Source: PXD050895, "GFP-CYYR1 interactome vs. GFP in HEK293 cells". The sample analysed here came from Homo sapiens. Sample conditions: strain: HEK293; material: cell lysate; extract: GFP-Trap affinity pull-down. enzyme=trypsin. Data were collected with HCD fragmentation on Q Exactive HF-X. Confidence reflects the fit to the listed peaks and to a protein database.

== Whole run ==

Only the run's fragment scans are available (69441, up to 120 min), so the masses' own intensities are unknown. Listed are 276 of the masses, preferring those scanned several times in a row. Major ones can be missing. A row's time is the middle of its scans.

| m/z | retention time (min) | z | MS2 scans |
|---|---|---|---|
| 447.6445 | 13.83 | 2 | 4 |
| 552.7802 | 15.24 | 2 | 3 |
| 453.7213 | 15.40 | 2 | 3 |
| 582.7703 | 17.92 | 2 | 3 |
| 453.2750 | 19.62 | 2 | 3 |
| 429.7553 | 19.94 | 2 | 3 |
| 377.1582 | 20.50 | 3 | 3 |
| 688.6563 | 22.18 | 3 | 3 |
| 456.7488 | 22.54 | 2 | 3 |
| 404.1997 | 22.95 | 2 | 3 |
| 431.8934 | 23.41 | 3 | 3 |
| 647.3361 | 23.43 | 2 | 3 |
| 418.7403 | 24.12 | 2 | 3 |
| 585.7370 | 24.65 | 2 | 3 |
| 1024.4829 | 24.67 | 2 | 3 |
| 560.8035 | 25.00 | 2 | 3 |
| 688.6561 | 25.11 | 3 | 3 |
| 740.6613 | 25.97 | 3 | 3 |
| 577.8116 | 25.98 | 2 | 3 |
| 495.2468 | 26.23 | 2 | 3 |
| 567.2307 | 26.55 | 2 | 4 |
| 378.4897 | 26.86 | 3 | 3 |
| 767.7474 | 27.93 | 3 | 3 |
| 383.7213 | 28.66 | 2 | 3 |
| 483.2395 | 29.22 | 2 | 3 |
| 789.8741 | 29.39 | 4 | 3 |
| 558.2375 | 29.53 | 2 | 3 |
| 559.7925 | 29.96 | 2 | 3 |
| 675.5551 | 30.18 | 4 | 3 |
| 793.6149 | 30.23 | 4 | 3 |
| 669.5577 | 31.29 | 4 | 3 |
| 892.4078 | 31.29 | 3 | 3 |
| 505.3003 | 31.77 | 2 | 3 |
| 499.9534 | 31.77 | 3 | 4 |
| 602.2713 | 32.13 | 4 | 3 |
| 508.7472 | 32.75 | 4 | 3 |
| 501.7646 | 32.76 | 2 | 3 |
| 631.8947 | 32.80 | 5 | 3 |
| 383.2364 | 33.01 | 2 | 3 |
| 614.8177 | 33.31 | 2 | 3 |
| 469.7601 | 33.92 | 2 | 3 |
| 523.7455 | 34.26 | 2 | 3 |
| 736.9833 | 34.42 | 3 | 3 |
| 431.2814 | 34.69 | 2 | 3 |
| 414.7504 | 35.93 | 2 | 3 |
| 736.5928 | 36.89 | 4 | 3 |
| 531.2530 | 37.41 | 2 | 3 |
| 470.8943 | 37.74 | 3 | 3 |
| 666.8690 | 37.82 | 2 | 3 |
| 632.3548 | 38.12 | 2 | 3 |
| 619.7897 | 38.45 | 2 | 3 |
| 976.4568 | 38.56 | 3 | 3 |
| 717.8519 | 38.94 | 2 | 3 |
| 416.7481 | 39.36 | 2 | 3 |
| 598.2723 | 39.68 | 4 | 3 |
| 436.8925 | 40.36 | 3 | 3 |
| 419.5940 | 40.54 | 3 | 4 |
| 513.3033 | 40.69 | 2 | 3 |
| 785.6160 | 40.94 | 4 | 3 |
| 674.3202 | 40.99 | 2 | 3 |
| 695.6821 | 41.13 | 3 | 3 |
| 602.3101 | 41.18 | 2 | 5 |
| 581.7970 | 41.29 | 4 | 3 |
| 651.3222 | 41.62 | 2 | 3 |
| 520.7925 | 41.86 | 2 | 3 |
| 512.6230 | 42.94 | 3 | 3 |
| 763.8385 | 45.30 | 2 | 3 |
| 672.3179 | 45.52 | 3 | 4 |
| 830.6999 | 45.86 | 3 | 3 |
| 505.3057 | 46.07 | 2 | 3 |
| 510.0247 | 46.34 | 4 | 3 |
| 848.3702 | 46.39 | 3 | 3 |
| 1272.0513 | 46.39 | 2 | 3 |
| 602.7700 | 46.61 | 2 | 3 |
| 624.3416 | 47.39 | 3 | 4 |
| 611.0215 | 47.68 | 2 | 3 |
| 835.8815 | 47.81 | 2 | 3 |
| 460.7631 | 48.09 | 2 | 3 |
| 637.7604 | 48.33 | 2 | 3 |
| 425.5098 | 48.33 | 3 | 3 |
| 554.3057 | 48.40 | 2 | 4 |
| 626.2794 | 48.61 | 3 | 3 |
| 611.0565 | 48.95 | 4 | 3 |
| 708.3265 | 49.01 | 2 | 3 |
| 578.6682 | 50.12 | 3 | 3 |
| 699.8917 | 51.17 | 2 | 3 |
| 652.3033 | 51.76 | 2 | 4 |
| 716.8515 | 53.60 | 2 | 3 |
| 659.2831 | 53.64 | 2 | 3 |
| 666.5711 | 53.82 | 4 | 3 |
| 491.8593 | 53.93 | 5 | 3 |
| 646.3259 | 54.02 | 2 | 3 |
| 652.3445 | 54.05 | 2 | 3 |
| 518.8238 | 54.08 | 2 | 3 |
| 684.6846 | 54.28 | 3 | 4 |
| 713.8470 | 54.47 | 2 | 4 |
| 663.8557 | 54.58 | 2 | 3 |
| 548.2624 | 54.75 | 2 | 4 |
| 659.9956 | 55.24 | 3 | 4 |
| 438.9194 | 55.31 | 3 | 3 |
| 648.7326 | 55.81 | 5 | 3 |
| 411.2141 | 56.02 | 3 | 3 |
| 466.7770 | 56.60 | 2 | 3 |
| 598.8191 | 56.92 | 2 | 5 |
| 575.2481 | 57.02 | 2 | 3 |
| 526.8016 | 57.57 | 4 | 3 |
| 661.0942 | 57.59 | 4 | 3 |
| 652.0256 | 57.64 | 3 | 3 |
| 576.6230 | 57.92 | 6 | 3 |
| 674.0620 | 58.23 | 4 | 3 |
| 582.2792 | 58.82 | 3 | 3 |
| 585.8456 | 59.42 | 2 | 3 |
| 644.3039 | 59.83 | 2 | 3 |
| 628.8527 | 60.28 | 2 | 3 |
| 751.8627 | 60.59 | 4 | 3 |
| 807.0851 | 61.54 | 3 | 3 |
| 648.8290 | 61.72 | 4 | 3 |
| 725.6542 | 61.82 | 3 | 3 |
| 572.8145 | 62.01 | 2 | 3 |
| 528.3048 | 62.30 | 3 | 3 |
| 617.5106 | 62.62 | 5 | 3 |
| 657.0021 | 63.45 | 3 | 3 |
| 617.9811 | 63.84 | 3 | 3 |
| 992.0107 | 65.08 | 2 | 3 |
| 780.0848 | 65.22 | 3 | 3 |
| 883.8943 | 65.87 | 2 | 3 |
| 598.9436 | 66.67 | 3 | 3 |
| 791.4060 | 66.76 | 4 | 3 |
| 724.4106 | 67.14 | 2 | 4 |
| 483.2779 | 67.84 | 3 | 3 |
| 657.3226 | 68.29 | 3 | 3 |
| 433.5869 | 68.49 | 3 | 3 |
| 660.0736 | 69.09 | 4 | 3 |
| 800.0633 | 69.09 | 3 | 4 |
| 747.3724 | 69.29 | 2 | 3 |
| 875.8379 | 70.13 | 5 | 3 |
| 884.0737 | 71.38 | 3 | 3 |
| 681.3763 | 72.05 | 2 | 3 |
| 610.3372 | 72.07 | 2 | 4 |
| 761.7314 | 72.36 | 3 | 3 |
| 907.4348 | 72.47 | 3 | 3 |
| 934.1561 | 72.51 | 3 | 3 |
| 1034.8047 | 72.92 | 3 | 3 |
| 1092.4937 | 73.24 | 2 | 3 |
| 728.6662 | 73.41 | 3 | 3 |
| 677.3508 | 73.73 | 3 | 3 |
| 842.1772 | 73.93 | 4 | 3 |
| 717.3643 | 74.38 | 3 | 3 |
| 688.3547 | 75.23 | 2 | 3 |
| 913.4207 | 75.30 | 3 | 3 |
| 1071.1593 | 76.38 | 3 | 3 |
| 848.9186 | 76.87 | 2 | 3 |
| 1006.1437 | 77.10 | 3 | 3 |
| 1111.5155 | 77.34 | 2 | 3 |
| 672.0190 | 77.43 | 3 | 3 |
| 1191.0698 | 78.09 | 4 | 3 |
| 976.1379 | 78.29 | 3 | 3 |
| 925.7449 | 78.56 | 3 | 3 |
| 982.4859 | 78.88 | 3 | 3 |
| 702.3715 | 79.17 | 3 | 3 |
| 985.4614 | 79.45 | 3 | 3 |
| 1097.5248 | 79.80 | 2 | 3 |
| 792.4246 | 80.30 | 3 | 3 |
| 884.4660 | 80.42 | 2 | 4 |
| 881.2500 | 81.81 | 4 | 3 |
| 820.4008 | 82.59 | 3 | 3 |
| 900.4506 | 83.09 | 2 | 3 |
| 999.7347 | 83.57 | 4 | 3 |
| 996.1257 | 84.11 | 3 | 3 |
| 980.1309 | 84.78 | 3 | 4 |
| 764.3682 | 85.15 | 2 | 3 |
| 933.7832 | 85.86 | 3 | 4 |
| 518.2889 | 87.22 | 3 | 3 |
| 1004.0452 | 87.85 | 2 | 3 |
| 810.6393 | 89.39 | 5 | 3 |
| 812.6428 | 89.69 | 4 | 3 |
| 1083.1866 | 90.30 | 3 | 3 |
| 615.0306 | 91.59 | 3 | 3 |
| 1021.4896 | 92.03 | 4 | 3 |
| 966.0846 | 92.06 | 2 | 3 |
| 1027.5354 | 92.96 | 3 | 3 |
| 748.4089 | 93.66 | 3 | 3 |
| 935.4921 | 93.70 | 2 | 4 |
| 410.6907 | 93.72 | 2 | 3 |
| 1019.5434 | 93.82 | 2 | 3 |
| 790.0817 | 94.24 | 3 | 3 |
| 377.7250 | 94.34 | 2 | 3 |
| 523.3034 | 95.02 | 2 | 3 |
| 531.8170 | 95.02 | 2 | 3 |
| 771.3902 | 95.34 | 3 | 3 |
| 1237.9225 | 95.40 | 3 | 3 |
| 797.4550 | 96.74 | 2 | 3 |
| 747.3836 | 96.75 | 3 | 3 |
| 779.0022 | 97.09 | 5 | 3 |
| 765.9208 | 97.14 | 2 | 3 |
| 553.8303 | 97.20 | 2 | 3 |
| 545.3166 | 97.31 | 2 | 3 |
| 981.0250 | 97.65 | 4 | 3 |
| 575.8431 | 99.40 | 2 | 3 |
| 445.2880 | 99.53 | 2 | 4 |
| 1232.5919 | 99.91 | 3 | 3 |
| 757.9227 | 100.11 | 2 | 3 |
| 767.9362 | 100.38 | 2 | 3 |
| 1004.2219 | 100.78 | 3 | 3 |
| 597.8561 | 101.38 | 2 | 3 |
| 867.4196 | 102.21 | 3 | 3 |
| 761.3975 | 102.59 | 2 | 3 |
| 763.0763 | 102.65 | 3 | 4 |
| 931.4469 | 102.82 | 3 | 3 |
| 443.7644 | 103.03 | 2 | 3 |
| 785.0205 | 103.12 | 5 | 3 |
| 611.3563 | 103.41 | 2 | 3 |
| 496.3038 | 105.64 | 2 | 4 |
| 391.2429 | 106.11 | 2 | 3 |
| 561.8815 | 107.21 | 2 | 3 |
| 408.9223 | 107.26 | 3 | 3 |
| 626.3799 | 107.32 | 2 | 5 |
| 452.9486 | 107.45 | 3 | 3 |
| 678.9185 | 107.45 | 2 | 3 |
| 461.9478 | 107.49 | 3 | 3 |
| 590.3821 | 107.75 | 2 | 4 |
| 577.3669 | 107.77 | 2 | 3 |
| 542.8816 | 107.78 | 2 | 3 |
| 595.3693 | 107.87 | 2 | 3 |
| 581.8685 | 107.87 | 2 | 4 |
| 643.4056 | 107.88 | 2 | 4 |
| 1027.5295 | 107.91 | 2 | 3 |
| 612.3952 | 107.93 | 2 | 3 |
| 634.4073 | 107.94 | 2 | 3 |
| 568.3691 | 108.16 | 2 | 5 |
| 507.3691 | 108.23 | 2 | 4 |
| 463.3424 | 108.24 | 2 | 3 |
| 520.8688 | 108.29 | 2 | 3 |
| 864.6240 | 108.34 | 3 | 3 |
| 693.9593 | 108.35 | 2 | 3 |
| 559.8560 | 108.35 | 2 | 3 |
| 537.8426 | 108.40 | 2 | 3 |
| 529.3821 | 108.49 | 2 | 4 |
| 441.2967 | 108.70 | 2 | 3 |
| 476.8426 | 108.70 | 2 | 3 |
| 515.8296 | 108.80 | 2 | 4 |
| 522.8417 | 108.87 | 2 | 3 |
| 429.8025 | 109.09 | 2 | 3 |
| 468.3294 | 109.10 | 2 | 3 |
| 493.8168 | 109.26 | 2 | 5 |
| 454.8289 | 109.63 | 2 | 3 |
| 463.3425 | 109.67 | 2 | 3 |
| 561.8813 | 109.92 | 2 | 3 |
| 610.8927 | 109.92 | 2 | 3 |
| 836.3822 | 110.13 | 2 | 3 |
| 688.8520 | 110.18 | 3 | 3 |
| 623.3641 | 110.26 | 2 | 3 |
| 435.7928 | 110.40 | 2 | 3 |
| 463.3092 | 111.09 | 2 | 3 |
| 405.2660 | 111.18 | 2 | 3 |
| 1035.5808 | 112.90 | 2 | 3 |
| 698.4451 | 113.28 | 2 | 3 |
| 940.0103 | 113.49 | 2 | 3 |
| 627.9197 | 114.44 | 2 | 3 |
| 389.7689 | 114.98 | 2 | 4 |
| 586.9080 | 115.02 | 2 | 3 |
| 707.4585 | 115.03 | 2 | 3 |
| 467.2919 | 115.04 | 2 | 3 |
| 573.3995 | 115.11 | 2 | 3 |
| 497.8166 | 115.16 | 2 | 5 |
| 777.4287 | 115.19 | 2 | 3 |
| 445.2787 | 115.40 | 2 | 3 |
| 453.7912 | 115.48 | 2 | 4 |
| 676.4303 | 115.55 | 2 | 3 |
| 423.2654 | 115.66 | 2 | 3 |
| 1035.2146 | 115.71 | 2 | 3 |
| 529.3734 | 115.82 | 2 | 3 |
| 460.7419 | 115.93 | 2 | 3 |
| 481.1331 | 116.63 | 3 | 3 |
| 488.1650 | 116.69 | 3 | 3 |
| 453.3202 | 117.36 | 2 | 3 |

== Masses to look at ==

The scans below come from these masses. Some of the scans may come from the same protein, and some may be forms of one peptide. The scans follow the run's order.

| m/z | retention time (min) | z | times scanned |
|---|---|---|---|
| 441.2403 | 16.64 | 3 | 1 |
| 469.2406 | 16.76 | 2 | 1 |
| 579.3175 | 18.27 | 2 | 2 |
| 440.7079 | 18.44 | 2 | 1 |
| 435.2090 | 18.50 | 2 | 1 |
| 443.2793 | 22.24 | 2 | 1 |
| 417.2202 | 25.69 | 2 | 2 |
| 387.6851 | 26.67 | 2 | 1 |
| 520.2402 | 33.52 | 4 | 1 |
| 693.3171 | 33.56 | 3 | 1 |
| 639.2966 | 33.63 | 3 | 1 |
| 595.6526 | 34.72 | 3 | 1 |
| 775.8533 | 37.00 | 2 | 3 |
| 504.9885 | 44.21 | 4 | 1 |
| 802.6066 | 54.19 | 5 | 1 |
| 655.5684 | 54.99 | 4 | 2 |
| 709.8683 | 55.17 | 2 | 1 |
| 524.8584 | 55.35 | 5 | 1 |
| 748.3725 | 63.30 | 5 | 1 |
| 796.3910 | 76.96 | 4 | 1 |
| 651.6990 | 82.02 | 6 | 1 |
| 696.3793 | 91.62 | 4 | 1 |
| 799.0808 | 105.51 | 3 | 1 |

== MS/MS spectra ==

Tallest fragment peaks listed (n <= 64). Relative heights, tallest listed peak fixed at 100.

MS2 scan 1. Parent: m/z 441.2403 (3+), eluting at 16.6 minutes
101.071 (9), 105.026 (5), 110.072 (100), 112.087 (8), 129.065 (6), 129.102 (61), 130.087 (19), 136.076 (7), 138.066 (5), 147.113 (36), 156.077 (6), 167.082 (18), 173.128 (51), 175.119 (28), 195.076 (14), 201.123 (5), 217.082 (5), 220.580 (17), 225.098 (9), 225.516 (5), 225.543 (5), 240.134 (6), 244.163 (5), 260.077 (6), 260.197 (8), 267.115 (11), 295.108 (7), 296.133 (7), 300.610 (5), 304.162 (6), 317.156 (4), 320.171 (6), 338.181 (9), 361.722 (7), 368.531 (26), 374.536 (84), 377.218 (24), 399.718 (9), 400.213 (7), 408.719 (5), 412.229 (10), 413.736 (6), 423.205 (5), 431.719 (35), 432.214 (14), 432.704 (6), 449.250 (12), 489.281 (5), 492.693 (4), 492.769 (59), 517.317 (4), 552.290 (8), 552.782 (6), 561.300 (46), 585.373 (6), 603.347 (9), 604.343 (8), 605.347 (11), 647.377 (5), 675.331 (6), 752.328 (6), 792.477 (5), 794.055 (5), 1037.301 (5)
Interpreted peaks: 110.07 [imm. H]; 112.09 [imm. R-NH3]; 173.13 [a2]; 175.12 [y1]; 201.12 [b2]; 296.13 [internal-HSA]; 317.16 [b6(2+)]; 320.17 [b3-H2O]; 338.18 [b3]; 374.54 [y10(3+)]; 412.23 [y11(3+)]; 413.74 [y7(2+)]; 449.25 [y8(2+)]; 489.28 [y4]; 492.77 [y9(2+)]; 552.29 [y10-H2O(2+)]; 552.78 [y10-NH3(2+)]; 561.30 [y10(2+)]
Top candidate: SLHSAHSLASRR [confident]
Source protein: Protein transport protein Sec16A (SEC16A, O15027)

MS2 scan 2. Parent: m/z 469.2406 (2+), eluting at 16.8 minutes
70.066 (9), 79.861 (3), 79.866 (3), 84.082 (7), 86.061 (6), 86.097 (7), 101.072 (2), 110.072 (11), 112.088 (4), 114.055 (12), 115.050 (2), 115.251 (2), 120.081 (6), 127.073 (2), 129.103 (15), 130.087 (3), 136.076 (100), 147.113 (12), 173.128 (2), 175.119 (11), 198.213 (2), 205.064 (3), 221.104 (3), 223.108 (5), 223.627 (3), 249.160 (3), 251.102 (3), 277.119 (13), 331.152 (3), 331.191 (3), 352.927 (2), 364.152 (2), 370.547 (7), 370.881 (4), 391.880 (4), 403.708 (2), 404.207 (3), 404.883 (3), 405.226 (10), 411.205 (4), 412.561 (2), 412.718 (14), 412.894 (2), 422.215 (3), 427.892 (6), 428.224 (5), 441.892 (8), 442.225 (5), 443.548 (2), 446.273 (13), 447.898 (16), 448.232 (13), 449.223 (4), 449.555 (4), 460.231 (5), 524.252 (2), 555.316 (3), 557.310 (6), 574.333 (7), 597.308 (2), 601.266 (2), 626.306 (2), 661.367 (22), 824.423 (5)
Interpreted peaks: 84.08 [imm. K-NH3]; 86.06 [a1]; 101.07 [imm. Q]; 114.06 [b1]; 115.05 [internal-GG]; 129.10 [y1-H2O]; 130.09 [y1-NH3]; 136.08 [imm. Y]; 147.11 [y1]; 223.11 [internal-YS-CO]; 251.10 [internal-YS]; 277.12 [b2]; 364.15 [b3]; 403.71 [y8-H2O(2+)]; 404.21 [y8-NH3(2+)]; 412.72 [y8(2+)]; 446.27 [y5]; 557.31 [y6-NH3]; 574.33 [y6]; 661.37 [y7]; 824.42 [y8]
Top candidate: (+42.01)-AYSQGGGKK [confident]
Source protein: Histone deacetylase 2 (HDAC2, Q92769)

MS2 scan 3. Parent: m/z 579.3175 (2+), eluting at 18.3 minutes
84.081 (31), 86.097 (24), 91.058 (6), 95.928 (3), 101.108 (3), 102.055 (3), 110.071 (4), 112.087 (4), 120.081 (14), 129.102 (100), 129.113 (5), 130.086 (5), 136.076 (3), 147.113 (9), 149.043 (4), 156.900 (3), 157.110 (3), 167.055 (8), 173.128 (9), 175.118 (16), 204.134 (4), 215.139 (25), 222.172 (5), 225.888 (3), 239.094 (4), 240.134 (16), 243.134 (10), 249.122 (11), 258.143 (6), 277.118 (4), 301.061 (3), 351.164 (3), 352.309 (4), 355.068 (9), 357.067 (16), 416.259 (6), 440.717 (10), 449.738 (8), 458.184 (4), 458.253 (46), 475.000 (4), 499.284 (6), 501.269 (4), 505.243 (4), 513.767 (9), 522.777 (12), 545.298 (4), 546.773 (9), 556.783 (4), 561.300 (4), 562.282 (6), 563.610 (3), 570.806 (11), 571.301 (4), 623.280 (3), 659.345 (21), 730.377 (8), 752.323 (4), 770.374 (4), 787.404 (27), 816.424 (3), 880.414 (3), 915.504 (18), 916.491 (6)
Interpreted peaks: 84.08 [imm. K-NH3]; 86.10 [imm. L/I]; 101.11 [imm. K]; 102.06 [imm. E]; 112.09 [imm. R-NH3]; 129.11 [imm. R]; 175.12 [y1]; 215.14 [a2]; 243.13 [b2]; 416.26 [y3]; 449.74 [y7-NH3(2+)]; 458.25 [y7(2+)]; 499.28 [b4]; 513.77 [y8-H2O(2+)]; 522.78 [y8(2+)]; 545.30 [y4]; 570.81 [parent-NH3(2+)]; 659.35 [y5]; 770.37 [y6-NH3]; 787.40 [y6]; 915.50 [y7]
Top candidate: LEKQNEQLR [confident]
Source protein: SLAIN motif-containing protein 1 (SLAIN1, Q8ND83) (or a close relative)

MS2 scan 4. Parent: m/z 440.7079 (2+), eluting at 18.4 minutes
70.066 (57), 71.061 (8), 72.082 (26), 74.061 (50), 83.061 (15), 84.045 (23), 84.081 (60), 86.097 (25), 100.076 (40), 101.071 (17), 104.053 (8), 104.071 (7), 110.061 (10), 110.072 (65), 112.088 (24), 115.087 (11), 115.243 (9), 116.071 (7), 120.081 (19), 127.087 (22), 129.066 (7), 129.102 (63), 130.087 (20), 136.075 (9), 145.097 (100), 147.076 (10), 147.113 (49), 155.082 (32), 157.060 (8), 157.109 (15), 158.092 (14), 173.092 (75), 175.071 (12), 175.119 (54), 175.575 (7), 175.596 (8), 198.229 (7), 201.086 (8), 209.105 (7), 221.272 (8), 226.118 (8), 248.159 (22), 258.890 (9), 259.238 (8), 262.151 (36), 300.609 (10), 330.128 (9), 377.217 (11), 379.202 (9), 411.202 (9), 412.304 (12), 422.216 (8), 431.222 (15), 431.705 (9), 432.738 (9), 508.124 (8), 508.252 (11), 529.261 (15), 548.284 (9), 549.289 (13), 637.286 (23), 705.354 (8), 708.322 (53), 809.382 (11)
Interpreted peaks: 74.06 [imm. T]; 84.05 [imm. E-H2O]; 84.08 [imm. K-NH3]; 104.05 [imm. M]; 129.10 [y1-H2O]; 130.09 [y1-NH3]; 145.10 [a2]; 147.11 [y1]; 155.08 [b2-H2O]; 173.09 [b2]; 226.12 [b3-H2O]; 248.16 [y2]; 330.13 [internal-AEE]; 379.20 [y3]; 431.71 [parent-H2O(2+)]; 637.29 [y5]; 708.32 [y6]
Top candidate: ATAEEMTK [confident]
Source protein: Histone deacetylase 2 (HDAC2, Q92769)

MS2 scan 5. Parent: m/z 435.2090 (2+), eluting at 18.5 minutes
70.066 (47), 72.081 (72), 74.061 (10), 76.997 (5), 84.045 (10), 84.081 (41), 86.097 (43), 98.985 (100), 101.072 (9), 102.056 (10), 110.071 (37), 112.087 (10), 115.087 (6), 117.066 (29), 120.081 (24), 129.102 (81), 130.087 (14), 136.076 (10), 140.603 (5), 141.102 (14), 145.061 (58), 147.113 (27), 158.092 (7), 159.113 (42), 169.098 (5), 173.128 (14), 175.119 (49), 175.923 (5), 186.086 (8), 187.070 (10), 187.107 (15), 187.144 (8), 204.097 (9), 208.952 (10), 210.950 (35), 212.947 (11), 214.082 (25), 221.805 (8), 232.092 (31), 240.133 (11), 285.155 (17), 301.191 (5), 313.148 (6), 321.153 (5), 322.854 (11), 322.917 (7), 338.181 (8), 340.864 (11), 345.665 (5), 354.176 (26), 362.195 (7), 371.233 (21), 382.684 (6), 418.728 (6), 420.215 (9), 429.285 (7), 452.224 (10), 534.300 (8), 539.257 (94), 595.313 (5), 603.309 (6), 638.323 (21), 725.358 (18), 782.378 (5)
Interpreted peaks: 72.08 [imm. V]; 112.09 [imm. R-NH3]; 117.07 [a2]; 136.08 [imm. Y]; 145.06 [b2]; 158.09 [y1-NH3]; 175.12 [y1]; 204.10 [a3]; 214.08 [b3-H2O]; 232.09 [b3]; 313.15 [b4-H2O]; 321.15 [y2-NH3]; 338.18 [y2]; 354.18 [y6-H2O(2+)]; 382.68 [y7-H2O(2+)]; 452.22 [y3]; 539.26 [y4]; 638.32 [y5]; 725.36 [y6]; 782.38 [y7]
Top candidate: SGSVSNYR [confident]
Source protein: 5'-AMP-activated protein kinase catalytic subunit alpha-1 (PRKAA1, Q13131)

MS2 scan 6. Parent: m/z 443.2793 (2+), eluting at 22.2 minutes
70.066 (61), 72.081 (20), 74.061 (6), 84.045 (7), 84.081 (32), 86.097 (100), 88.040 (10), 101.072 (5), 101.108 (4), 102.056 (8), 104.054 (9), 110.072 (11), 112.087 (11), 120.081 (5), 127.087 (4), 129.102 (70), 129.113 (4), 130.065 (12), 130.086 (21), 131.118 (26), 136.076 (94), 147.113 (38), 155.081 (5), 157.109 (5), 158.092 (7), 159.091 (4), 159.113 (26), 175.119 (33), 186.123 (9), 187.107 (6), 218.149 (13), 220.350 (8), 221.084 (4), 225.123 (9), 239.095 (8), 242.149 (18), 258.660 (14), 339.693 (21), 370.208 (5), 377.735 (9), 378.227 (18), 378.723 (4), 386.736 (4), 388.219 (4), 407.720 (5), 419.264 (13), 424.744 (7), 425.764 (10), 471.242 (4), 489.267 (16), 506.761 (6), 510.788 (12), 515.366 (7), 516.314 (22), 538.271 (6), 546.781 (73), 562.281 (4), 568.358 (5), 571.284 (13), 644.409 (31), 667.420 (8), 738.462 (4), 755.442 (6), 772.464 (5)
Interpreted peaks: 72.08 [imm. V]; 84.05 [imm. E-H2O]; 84.08 [imm. K-NH3]; 86.10 [imm. L/I]; 101.07 [imm. Q]; 101.11 [imm. K]; 102.06 [imm. E]; 112.09 [imm. R-NH3]; 129.10 [y1-H2O]; 129.11 [imm. R]; 130.09 [y1-NH3]; 147.11 [y1]; 225.12 [b2-NH3]; 242.15 [b2]; 377.74 [y6-H2O(2+)]; 378.23 [y6-NH3(2+)]; 386.74 [y6(2+)]; 515.37 [y4]; 644.41 [y5]; 755.44 [y6-NH3]; 772.46 [y6]
Top candidate: LQELVRK [confident]
Source protein: SLAIN motif-containing protein 1 (SLAIN1, Q8ND83) (or a close relative)

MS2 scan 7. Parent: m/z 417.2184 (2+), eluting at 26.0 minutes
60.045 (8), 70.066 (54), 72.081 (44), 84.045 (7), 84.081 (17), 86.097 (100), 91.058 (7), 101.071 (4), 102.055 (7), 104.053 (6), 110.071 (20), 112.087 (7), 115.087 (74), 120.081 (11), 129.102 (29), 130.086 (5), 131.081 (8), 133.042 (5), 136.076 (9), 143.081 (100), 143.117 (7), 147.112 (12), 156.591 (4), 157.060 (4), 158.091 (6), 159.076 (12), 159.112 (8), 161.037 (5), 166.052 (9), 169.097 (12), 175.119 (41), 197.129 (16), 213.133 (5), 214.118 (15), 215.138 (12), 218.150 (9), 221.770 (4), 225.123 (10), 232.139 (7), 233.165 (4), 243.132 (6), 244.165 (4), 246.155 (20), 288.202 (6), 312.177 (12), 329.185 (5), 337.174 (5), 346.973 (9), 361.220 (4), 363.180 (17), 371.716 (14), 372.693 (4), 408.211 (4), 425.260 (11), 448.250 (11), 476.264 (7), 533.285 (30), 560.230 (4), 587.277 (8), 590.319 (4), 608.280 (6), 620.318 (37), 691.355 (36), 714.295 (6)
Interpreted peaks: 60.05 [imm. S]; 86.10 [imm. L/I]; 104.05 [imm. M]; 112.09 [imm. R-NH3]; 115.09 [a2]; 131.08 [internal-AS-CO]; 143.08 [b2]; 158.09 [y1-NH3]; 159.08 [internal-AS]; 175.12 [y1]; 214.12 [b3]; 232.14 [y2]; 337.17 [y7-H2O(2+)]; 363.18 [y3]; 372.69 [y8-H2O(2+)]; 408.21 [parent-H2O(2+)]; 476.26 [y4]; 533.29 [y5]; 620.32 [y6]; 691.36 [y7]
Top candidate: AAASGIMGR [confident]
Source protein: SLAIN motif-containing protein 1 (SLAIN1, Q8ND83)

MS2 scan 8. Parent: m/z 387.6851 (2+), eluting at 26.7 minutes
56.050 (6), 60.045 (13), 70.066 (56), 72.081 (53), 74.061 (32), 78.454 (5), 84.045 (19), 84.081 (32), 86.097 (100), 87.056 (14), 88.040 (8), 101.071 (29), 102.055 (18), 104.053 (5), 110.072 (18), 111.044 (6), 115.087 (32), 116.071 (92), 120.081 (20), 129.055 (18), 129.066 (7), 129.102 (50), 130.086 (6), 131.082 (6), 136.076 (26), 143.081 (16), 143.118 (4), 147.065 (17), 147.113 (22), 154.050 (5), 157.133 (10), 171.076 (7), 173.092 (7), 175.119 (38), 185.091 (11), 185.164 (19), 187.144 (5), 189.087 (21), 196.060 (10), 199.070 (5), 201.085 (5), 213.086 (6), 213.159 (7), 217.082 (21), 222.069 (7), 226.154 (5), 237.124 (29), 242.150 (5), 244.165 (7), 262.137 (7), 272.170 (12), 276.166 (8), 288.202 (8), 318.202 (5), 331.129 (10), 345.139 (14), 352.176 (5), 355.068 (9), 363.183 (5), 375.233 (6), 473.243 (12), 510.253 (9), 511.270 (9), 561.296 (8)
Interpreted peaks: 60.05 [a1]; 70.07 [imm. P]; 84.05 [imm. E-H2O]; 86.10 [imm. L/I]; 87.06 [imm. N]; 101.07 [imm. Q]; 102.06 [imm. E]; 116.07 [y1]; 189.09 [a2]; 199.07 [b2-H2O]; 213.09 [y2-NH3]; 217.08 [b2]; 345.14 [b3]
Top candidate: SEQLSNP [tentative]
Source protein: Histone deacetylase 2 (HDAC2, Q92769), if the peptide is right

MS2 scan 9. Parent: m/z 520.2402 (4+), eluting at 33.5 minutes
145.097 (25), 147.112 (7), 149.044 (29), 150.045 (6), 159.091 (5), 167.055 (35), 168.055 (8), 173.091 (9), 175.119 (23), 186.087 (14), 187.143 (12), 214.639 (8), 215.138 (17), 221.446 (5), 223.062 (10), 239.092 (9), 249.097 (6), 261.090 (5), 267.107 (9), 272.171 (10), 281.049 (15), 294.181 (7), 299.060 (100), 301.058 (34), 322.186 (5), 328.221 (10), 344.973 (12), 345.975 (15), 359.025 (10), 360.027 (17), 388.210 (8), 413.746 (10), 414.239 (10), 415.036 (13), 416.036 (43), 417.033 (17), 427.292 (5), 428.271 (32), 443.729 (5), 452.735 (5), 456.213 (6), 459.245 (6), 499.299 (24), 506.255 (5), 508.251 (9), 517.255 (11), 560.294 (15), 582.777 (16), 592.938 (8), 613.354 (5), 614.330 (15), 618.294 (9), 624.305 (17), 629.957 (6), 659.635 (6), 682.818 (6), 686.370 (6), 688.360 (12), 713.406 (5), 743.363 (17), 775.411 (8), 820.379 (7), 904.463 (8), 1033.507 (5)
Interpreted peaks: 145.10 [a2]; 173.09 [b2]; 175.12 [y1]; 322.19 [y2]; 388.21 [y6(2+)]; 443.73 [y7-H2O(2+)]; 452.74 [y7(2+)]; 459.25 [y3]; 508.25 [y8-H2O(2+)]; 517.26 [y8(2+)]; 560.29 [y4]; 582.78 [y9(2+)]; 592.94 [y14(3+)]; 618.29 [y10(2+)]; 659.64 [y16(3+)]; 682.82 [y11(2+)]; 775.41 [y6]; 820.38 [y13(2+)]; 904.46 [y7]; 1033.51 [y8]
Top candidate: TAEHFQEAMEESKTHFR [confident]
Source protein: 45 kDa calcium-binding protein (SDF4, Q9BRK5)
Apparently also in the isolation window: TLLVADPRR, 2+, precursor 520.81. Ions: 215.14 [b2]; 328.22 [b3]; 427.29 [b4]; 428.27 [y3]; 613.35 [b6]; 713.41 [y6]

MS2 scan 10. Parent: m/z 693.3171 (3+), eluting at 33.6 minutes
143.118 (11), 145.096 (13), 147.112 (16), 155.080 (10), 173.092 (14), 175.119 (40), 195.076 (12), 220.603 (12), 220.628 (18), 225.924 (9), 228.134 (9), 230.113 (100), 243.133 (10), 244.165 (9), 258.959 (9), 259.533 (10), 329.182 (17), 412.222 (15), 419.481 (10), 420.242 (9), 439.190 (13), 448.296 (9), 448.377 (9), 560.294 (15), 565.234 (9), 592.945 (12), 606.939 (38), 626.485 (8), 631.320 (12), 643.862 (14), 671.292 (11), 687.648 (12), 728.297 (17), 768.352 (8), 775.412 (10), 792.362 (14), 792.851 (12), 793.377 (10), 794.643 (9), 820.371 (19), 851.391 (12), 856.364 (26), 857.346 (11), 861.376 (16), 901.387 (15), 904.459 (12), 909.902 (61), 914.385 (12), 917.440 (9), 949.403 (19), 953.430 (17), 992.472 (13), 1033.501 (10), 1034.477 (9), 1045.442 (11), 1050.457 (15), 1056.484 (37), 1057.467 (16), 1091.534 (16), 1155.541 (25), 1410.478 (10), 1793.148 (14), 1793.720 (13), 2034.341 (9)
Same neutral mass as scan 9, at another charge and at about the same time. Recurring here: scan 9's b2, y1, y4, y6, y7, y8 and y13(2+).
Interpreted peaks: 145.10 [a2]; 155.08 [b2-H2O]; 173.09 [b2]; 175.12 [y1]; 439.19 [b4]; 560.29 [y4]; 687.65 [parent-NH3(3+)]; 775.41 [y6]; 820.37 [y13(2+)]; 904.46 [y7]; 914.39 [b8]; 953.43 [y15(2+)]; 1033.50 [y8]; 1045.44 [b9]
Top candidate: TAEHFQEAMEESKTHFR [confident]
Source protein: 45 kDa calcium-binding protein (SDF4, Q9BRK5)

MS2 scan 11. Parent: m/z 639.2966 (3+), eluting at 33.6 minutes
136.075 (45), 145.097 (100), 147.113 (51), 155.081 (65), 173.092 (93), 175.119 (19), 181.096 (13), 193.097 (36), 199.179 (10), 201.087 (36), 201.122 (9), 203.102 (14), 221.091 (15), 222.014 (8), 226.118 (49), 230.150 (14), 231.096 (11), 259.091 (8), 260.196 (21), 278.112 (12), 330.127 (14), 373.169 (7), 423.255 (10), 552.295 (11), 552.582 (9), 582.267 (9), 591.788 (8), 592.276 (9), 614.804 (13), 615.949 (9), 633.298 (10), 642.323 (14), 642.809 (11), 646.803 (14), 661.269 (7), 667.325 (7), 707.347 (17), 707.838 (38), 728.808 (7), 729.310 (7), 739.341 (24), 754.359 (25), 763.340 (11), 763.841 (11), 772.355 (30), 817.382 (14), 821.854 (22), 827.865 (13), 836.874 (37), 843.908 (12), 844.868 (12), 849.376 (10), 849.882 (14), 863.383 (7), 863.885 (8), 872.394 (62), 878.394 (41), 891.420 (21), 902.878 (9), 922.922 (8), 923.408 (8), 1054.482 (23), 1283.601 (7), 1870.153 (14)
Interpreted peaks: 136.08 [imm. Y]; 145.10 [a2]; 147.11 [y1]; 155.08 [b2-H2O]; 173.09 [b2]; 201.09 [internal-AE]; 226.12 [b3-H2O]; 230.15 [internal-TK]; 231.10 [internal-EE-CO]; 259.09 [internal-EE]; 260.20 [y2]; 330.13 [internal-AEE]; 373.17 [b4]; 423.26 [y3]; 552.30 [y4]; 591.79 [y9(2+)]; 633.30 [parent-H2O(3+)]; 642.32 [y10(2+)]; 667.33 [y5]; 707.84 [y11(2+)]; 754.36 [y6]; 763.34 [y12-H2O(2+)]; 763.84 [y12-NH3(2+)]; 772.36 [y12(2+)]; 827.87 [y13-H2O(2+)]; 836.87 [y13(2+)]; 863.38 [y14-H2O(2+)]; 863.89 [y14-NH3(2+)]; 872.39 [y14(2+)]; 891.42 [y7]; 922.92 [y15(2+)]; 1054.48 [y8]
Top candidate: ATAEEMTKYHSDEYIK [confident]
Source protein: Histone deacetylase 2 (HDAC2, Q92769)

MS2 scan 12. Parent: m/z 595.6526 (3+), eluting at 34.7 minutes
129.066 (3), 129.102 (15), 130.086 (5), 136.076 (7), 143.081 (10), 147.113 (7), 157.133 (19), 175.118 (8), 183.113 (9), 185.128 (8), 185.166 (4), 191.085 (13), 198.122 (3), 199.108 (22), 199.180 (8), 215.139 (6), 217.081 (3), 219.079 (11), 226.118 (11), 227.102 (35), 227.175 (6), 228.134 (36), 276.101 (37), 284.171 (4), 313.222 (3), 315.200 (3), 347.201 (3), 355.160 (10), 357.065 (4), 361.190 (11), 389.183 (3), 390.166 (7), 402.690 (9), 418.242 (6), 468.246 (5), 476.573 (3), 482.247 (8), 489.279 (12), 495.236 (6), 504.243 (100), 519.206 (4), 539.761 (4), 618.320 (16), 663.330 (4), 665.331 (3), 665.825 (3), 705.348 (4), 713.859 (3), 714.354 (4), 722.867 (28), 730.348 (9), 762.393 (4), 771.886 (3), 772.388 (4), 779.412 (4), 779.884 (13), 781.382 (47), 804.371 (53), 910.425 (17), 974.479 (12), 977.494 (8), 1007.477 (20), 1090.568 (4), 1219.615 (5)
Interpreted peaks: 129.07 [b2]; 129.10 [y1-H2O]; 130.09 [y1-NH3]; 147.11 [y1]; 228.13 [b3]; 284.17 [y2]; 663.33 [y5]; 665.33 [y11-H2O(2+)]; 665.83 [y11-NH3(2+)]; 713.86 [y12-H2O(2+)]; 714.35 [y12-NH3(2+)]; 722.87 [y12(2+)]; 762.39 [y6]; 779.41 [y13(2+)]; 977.49 [y8]; 1090.57 [y9]; 1219.62 [y10]
Top candidate: GAVLPQEISQVNQHHK [confident]
Source protein: 5'-3' exoribonuclease 1 (XRN1, Q8IZH2)

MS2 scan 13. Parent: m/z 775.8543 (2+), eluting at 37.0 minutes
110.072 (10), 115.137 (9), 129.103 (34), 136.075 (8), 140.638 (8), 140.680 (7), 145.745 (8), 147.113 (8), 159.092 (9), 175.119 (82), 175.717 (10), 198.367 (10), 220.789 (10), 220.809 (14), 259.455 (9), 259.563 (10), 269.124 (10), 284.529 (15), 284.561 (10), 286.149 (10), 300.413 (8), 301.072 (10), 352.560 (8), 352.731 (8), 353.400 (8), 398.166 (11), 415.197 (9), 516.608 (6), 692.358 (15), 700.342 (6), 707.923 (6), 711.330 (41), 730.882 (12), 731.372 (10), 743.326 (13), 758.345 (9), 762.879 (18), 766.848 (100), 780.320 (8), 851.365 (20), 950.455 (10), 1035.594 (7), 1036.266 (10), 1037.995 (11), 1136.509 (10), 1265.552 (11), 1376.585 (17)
Interpreted peaks: no assignments
Top candidate: not identified

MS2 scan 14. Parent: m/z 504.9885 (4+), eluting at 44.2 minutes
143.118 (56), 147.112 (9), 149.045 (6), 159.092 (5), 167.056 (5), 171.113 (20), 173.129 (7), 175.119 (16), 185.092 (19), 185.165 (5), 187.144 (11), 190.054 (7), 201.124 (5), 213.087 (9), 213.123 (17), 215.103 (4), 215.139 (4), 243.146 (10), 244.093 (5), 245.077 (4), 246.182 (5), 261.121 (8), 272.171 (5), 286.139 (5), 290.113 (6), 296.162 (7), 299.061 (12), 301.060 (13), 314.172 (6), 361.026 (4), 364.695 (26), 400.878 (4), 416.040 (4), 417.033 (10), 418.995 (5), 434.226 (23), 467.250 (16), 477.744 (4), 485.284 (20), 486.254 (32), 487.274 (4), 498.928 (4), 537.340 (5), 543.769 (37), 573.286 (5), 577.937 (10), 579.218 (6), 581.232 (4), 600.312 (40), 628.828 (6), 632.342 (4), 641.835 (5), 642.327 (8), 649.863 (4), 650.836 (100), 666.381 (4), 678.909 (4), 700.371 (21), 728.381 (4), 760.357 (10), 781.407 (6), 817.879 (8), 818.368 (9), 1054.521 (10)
Interpreted peaks: 143.12 [a2]; 147.11 [y1]; 159.09 [imm. W]; 171.11 [b2]; 246.18 [y2]; 286.14 [b3]; 537.34 [y4]; 577.94 [y15(3+)]; 579.22 [internal-PDGDGH]; 666.38 [y5]; 760.36 [y13(2+)]; 781.41 [y6]; 817.88 [y14(2+)]; 1054.52 [y8]
Top candidate: AVDPDGDGHVSWDEYKVK [confident]
Source protein: 45 kDa calcium-binding protein (SDF4, Q9BRK5)

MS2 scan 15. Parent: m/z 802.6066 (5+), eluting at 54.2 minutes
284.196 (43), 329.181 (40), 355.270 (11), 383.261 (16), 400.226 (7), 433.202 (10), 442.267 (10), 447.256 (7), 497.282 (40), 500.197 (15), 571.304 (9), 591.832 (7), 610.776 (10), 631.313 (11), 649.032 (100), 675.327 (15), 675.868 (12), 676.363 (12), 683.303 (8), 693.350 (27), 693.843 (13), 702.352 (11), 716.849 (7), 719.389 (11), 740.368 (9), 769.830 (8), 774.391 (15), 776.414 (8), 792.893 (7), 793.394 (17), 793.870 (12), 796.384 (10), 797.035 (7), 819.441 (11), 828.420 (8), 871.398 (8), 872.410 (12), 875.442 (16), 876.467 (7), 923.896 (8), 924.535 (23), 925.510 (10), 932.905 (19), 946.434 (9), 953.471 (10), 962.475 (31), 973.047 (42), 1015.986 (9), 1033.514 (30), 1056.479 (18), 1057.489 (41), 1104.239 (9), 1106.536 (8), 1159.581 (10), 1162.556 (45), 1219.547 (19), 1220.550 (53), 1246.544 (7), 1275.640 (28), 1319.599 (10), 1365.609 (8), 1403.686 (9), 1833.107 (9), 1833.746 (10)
Interpreted peaks: 400.23 [y4-NH3]; 591.83 [y11(2+)]; 649.03 [y19(3+)]; 675.87 [y13(2+)]; 719.39 [y14(2+)]; 819.44 [y16(2+)]; 924.54 [y18(2+)]; 973.05 [y19(2+)]
Top candidate: TVPDSEAPPGWDRADSGPTQPPLSLSPAPETKRPGQAAK [tentative]
Source protein: Protein transport protein Sec16A (SEC16A, O15027), if the peptide is right

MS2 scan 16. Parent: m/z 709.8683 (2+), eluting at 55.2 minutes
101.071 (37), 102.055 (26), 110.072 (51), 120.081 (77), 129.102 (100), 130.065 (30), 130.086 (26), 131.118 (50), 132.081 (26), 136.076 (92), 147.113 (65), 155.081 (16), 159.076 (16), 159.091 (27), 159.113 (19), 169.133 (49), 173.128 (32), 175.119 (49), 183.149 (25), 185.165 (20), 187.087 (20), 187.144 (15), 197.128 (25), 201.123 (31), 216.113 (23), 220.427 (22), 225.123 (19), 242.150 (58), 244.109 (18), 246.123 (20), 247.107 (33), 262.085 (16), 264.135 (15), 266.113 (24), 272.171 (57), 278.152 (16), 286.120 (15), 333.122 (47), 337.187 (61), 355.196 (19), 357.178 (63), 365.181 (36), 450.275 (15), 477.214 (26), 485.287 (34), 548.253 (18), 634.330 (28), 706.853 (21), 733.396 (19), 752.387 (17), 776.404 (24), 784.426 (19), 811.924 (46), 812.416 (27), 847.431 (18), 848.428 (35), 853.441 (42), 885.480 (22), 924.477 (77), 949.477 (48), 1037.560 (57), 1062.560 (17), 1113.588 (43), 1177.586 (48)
Interpreted peaks: 101.07 [imm. Q]; 175.12 [y1]; 225.12 [b2-NH3]; 242.15 [b2]; 357.18 [b3]; 634.33 [y5]; 733.40 [y6]; 784.43 [y7-CH4SO]; 848.43 [y7]; 885.48 [y8-CH4SO]; 949.48 [y8]; 1062.56 [y9]; 1113.59 [y10-CH4SO]; 1177.59 [y10]
Top candidate: LQDLTDVQIM(+15.99)AR [confident]
Source protein: SLAIN motif-containing protein 1 (SLAIN1, Q8ND83)

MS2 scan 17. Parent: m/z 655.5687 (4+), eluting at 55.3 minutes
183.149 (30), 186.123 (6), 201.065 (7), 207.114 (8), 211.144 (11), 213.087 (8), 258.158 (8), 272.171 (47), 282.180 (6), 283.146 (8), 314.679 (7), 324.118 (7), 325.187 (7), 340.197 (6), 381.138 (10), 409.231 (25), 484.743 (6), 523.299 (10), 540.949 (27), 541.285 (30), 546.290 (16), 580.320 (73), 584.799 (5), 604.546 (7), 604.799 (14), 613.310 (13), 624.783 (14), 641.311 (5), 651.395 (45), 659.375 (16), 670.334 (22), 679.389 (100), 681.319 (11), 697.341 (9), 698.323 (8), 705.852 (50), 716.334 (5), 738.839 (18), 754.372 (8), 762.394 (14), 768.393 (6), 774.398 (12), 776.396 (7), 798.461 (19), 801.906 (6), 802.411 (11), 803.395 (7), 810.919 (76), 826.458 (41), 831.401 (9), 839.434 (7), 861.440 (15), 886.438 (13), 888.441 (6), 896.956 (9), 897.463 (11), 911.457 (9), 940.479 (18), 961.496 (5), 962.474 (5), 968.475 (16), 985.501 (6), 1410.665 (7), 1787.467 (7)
Interpreted peaks: 314.68 [y5(2+)]; 604.55 [y21(4+)]; 604.80 [y21(4+) M+1]; 624.78 [y11(2+)]; 641.31 [y17(3+)]; 670.33 [a6]; 681.32 [y12(2+)]; 698.32 [b6]; 705.85 [b13-H2O(2+)]; 738.84 [y13(2+)]; 831.40 [y15(2+)]; 940.48 [b8-H2O]
Top candidate: GFHQEVFLGKDLGGFDEDAEPRR [fairly confident]
Source protein: 45 kDa calcium-binding protein (SDF4, Q9BRK5)

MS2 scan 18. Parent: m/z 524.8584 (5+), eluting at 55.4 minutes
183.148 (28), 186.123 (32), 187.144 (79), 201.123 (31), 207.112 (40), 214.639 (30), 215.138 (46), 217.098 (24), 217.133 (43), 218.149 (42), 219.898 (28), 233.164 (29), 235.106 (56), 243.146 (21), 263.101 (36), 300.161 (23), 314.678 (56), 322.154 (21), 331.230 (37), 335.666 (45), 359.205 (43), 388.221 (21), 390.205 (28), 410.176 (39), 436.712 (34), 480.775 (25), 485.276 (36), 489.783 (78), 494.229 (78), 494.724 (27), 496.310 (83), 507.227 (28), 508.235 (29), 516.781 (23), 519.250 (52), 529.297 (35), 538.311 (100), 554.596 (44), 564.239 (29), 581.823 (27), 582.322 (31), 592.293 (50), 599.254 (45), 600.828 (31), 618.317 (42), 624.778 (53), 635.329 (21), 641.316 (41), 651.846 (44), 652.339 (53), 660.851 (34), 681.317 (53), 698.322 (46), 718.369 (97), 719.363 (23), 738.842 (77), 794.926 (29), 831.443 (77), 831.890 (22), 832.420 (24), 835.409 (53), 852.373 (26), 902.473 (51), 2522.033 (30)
Interpreted peaks: 214.64 [y3(2+)]; 314.68 [y5(2+)]; 436.71 [y7(2+)]; 494.23 [y8(2+)]; 554.60 [y15(3+)]; 592.29 [y16(3+)]; 599.25 [b5]; 624.78 [y11(2+)]; 641.32 [y17(3+)]; 681.32 [y12(2+)]; 698.32 [b6]; 738.84 [y13(2+)]
Top candidate: GFHQEVFLGKDLGGFDEDAEPRR at M+1 [confident]
Source protein: 45 kDa calcium-binding protein (SDF4, Q9BRK5)

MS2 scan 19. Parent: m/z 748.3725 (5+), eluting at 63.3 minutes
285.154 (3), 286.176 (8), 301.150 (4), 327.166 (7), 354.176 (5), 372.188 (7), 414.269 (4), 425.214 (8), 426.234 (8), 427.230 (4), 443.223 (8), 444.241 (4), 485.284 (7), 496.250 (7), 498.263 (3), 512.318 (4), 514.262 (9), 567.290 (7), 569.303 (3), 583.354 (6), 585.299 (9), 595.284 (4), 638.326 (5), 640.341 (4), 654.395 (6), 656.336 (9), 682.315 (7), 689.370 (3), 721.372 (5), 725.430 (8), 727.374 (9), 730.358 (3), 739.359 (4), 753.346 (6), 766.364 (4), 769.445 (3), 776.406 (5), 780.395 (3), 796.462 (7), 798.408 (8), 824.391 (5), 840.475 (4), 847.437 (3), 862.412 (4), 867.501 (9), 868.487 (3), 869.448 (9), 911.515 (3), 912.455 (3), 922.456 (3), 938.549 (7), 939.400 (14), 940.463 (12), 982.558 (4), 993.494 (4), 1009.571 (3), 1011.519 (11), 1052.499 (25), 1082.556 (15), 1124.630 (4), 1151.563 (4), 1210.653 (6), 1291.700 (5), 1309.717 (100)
Interpreted peaks: 426.23 [b8-NH3(2+)]; 567.29 [y10(2+)]; 721.37 [b13(2+)]; 766.36 [y21(3+)]; 840.48 [a8]; 868.49 [b8]; 1151.56 [y32(3+)]
Top candidate: REMLPGALHGELHPSEGPWGAPREDMTPLNLSSR [tentative]
Source protein: Protein Wiz (WIZ, O95785), if the peptide is right

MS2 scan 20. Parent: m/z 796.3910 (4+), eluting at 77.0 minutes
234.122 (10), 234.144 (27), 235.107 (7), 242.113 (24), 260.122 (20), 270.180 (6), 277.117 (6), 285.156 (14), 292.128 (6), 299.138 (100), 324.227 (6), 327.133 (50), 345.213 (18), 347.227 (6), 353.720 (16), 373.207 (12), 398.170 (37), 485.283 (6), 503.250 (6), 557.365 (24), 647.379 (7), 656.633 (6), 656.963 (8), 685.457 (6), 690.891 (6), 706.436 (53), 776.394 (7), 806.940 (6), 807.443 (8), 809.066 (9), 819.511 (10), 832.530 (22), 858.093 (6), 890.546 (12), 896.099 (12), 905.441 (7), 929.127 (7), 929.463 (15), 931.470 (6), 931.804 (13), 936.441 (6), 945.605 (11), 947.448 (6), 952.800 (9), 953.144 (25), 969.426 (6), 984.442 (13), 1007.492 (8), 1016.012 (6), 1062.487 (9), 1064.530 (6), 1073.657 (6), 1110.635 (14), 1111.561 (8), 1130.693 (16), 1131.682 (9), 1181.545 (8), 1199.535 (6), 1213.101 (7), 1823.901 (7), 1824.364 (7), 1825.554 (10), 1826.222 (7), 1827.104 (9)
Interpreted peaks: 234.14 [y2]; 235.11 [internal-YA]; 270.18 [y5-H2O(2+)]; 285.16 [internal-AVN]; 299.14 [a2]; 324.23 [internal-PII]; 327.13 [b2]; 347.23 [y3]; 398.17 [b3]; 557.37 [y5]; 647.38 [y11(2+)]; 685.46 [y6]; 690.89 [y12(2+)]; 809.07 [y21(3+)]; 832.53 [y7]; 858.09 [y22(3+)]; 896.10 [y23(3+)]; 929.13 [y24(3+)]; 929.46 [y24(3+) M+1]; 945.61 [y8]; 952.80 [y25(3+)]; 984.44 [b8-H2O]; 1073.66 [y9]; 1130.69 [y10]; 1213.10 [y21(2+)]
Top candidate: YYAVNFPM(+15.99)RDGIDDESYGQIFKPIISK [confident]
Source protein: Histone deacetylase 2 (HDAC2, Q92769)
Apparently also in the isolation window: TTGIVMDSGDGVTHTVPIYEGYALPHAILR, 4+, precursor 796.66. Ions: 260.12 [b3]; 373.21 [b4]; 706.44 [y6]; 819.51 [y7]; 890.55 [y8]; 1110.64 [y10]

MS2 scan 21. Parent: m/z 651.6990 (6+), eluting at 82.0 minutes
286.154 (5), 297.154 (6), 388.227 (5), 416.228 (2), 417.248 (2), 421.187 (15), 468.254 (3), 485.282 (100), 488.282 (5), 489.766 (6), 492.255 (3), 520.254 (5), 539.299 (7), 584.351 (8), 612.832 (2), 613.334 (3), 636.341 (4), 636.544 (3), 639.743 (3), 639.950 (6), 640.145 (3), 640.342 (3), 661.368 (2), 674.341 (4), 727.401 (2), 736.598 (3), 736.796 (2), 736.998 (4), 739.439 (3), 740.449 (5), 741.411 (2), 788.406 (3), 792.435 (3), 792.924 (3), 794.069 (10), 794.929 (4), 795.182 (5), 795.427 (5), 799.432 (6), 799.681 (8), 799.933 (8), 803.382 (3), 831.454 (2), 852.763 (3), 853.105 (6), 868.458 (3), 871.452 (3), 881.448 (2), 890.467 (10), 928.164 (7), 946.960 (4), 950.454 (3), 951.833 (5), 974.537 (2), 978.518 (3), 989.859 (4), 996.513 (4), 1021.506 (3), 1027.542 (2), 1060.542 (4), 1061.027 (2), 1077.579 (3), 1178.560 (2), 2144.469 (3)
Interpreted peaks: no assignments
Top candidate: no confident match

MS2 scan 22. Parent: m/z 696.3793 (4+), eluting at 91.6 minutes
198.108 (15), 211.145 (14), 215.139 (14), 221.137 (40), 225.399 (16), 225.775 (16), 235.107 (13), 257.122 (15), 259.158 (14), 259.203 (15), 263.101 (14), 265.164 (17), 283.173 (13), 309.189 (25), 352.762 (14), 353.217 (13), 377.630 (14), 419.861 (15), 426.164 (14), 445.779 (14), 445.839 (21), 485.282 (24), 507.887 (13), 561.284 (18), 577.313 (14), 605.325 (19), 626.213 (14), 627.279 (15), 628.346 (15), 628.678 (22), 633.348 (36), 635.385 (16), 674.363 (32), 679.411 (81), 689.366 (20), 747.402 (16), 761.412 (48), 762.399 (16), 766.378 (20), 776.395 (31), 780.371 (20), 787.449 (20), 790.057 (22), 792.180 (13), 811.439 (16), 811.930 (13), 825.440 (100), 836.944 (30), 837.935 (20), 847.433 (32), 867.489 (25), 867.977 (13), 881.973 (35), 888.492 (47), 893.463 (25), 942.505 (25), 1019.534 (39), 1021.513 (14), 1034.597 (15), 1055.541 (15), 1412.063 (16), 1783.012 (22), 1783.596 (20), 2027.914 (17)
Interpreted peaks: 198.11 [b4-NH3(2+)]; 561.28 [y5]; 633.35 [b12(2+)]; 674.36 [y6]; 761.41 [b14(2+)]; 787.45 [y7]; 825.44 [b15(2+)]; 881.97 [b16(2+)]; 888.49 [y8]; 1019.53 [y9]
Top candidate: RPGTTTPARVDLQQQIMTIIDELGK at M+1 [fairly confident]
Source protein: Alpha-tubulin N-acetyltransferase 1 (ATAT1, Q5SQI0)

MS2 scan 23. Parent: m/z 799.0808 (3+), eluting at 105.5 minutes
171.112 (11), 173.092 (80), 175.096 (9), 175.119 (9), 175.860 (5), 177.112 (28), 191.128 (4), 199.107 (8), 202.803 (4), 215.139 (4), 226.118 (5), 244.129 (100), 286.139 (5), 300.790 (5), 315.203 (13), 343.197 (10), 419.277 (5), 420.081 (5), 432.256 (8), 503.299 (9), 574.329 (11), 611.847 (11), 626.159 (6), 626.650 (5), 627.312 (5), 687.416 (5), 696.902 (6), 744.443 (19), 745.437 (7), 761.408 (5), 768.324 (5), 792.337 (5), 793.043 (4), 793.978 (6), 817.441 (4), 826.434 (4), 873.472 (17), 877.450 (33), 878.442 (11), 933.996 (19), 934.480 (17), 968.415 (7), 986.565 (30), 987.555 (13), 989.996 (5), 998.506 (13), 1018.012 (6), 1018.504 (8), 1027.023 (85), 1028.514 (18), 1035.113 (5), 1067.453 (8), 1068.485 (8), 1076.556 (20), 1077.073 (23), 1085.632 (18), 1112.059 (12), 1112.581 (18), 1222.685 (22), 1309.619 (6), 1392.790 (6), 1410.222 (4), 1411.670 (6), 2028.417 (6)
Interpreted peaks: 171.11 [internal-AV]; 173.09 [b2]; 175.12 [y1]; 226.12 [b3-H2O]; 244.13 [b3]; 286.14 [internal-VGE]; 315.20 [a4]; 343.20 [b4]; 432.26 [y4]; 503.30 [y5]; 574.33 [y6]; 611.85 [y12(2+)]; 687.42 [y7]; 696.90 [y14(2+)]; 744.44 [y8]; 817.44 [y16-NH3(2+)]; 873.47 [y9]; 877.45 [y17(2+)]; 934.00 [y18(2+)]; 986.57 [y10]; 990.00 [y19-NH3(2+)]; 998.51 [y19(2+)]; 1018.01 [y20-H2O(2+)]; 1018.50 [y20-NH3(2+)]; 1027.02 [y20(2+)]; 1076.56 [y21(2+)]; 1085.63 [y11]; 1222.69 [y12]; 1392.79 [y14]
Top candidate: TAAVGEICEEGLHVLEGLAASGLR [confident]
Source protein: tRNA (guanine(26)-N(2))-dimethyltransferase (TRMT1, Q9NXH9)

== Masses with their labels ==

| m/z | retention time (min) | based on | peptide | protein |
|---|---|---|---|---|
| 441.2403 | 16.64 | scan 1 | SLHSAHSLASRR | SEC16A |
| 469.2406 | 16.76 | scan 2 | (+42.01)-AYSQGGGKK | HDAC2 |
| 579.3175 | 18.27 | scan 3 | LEKQNEQLR | SLAIN1 (or a close relative) |
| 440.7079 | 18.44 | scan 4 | ATAEEMTK | HDAC2 |
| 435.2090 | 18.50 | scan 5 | SGSVSNYR | PRKAA1 |
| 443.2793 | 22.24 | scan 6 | LQELVRK | SLAIN1 (or a close relative) |
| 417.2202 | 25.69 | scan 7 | AAASGIMGR | SLAIN1 |
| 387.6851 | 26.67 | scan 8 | SEQLSNP (uncertain) | HDAC2, if the peptide is right |
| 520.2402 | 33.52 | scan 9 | TAEHFQEAMEESKTHFR | SDF4 |
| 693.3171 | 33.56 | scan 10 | TAEHFQEAMEESKTHFR | SDF4 |
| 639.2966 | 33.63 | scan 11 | ATAEEMTKYHSDEYIK | HDAC2 |
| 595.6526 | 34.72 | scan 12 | GAVLPQEISQVNQHHK | XRN1 |
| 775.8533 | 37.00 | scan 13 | not assigned | - |
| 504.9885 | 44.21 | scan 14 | AVDPDGDGHVSWDEYKVK | SDF4 |
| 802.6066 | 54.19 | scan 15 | TVPDSEAPPGWDRADSGPTQPPLSLSPAPETKRPGQAAK (uncertain) | SEC16A, if the peptide is right |
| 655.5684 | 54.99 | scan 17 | GFHQEVFLGKDLGGFDEDAEPRR | SDF4 |
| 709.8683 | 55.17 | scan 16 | LQDLTDVQIM(+15.99)AR | SLAIN1 |
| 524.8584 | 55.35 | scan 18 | GFHQEVFLGKDLGGFDEDAEPRR at M+1 | SDF4 |
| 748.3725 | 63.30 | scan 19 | REMLPGALHGELHPSEGPWGAPREDMTPLNLSSR (uncertain) | WIZ, if the peptide is right |
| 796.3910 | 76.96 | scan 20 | YYAVNFPM(+15.99)RDGIDDESYGQIFKPIISK | HDAC2 |
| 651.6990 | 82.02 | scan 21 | not assigned | - |
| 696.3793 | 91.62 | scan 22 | RPGTTTPARVDLQQQIMTIIDELGK at M+1 | ATAT1 |
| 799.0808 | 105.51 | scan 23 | TAAVGEICEEGLHVLEGLAASGLR | TRMT1 |

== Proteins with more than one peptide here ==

- Scans 2, 4, 11 and 20: 4 peptides of Histone deacetylase 2 (HDAC2, Q92769). These scans cover residues 2-10, 60-75 and 222-248 of its 488 residues. Scan 8 may belong here too.
- Scans 3, 6, 7 and 16: 4 peptides of SLAIN motif-containing protein 1 (SLAIN1, Q8ND83). These scans cover residues 32-47, 268-279 and 510-518 of its 568 residues. 2 of the peptides could also come from a close relative.
- Scans 9, 10, 14, 17 and 18: 3 peptides of 45 kDa calcium-binding protein (SDF4, Q9BRK5). These scans cover residues 76-98 and 131-165 of its 362 residues.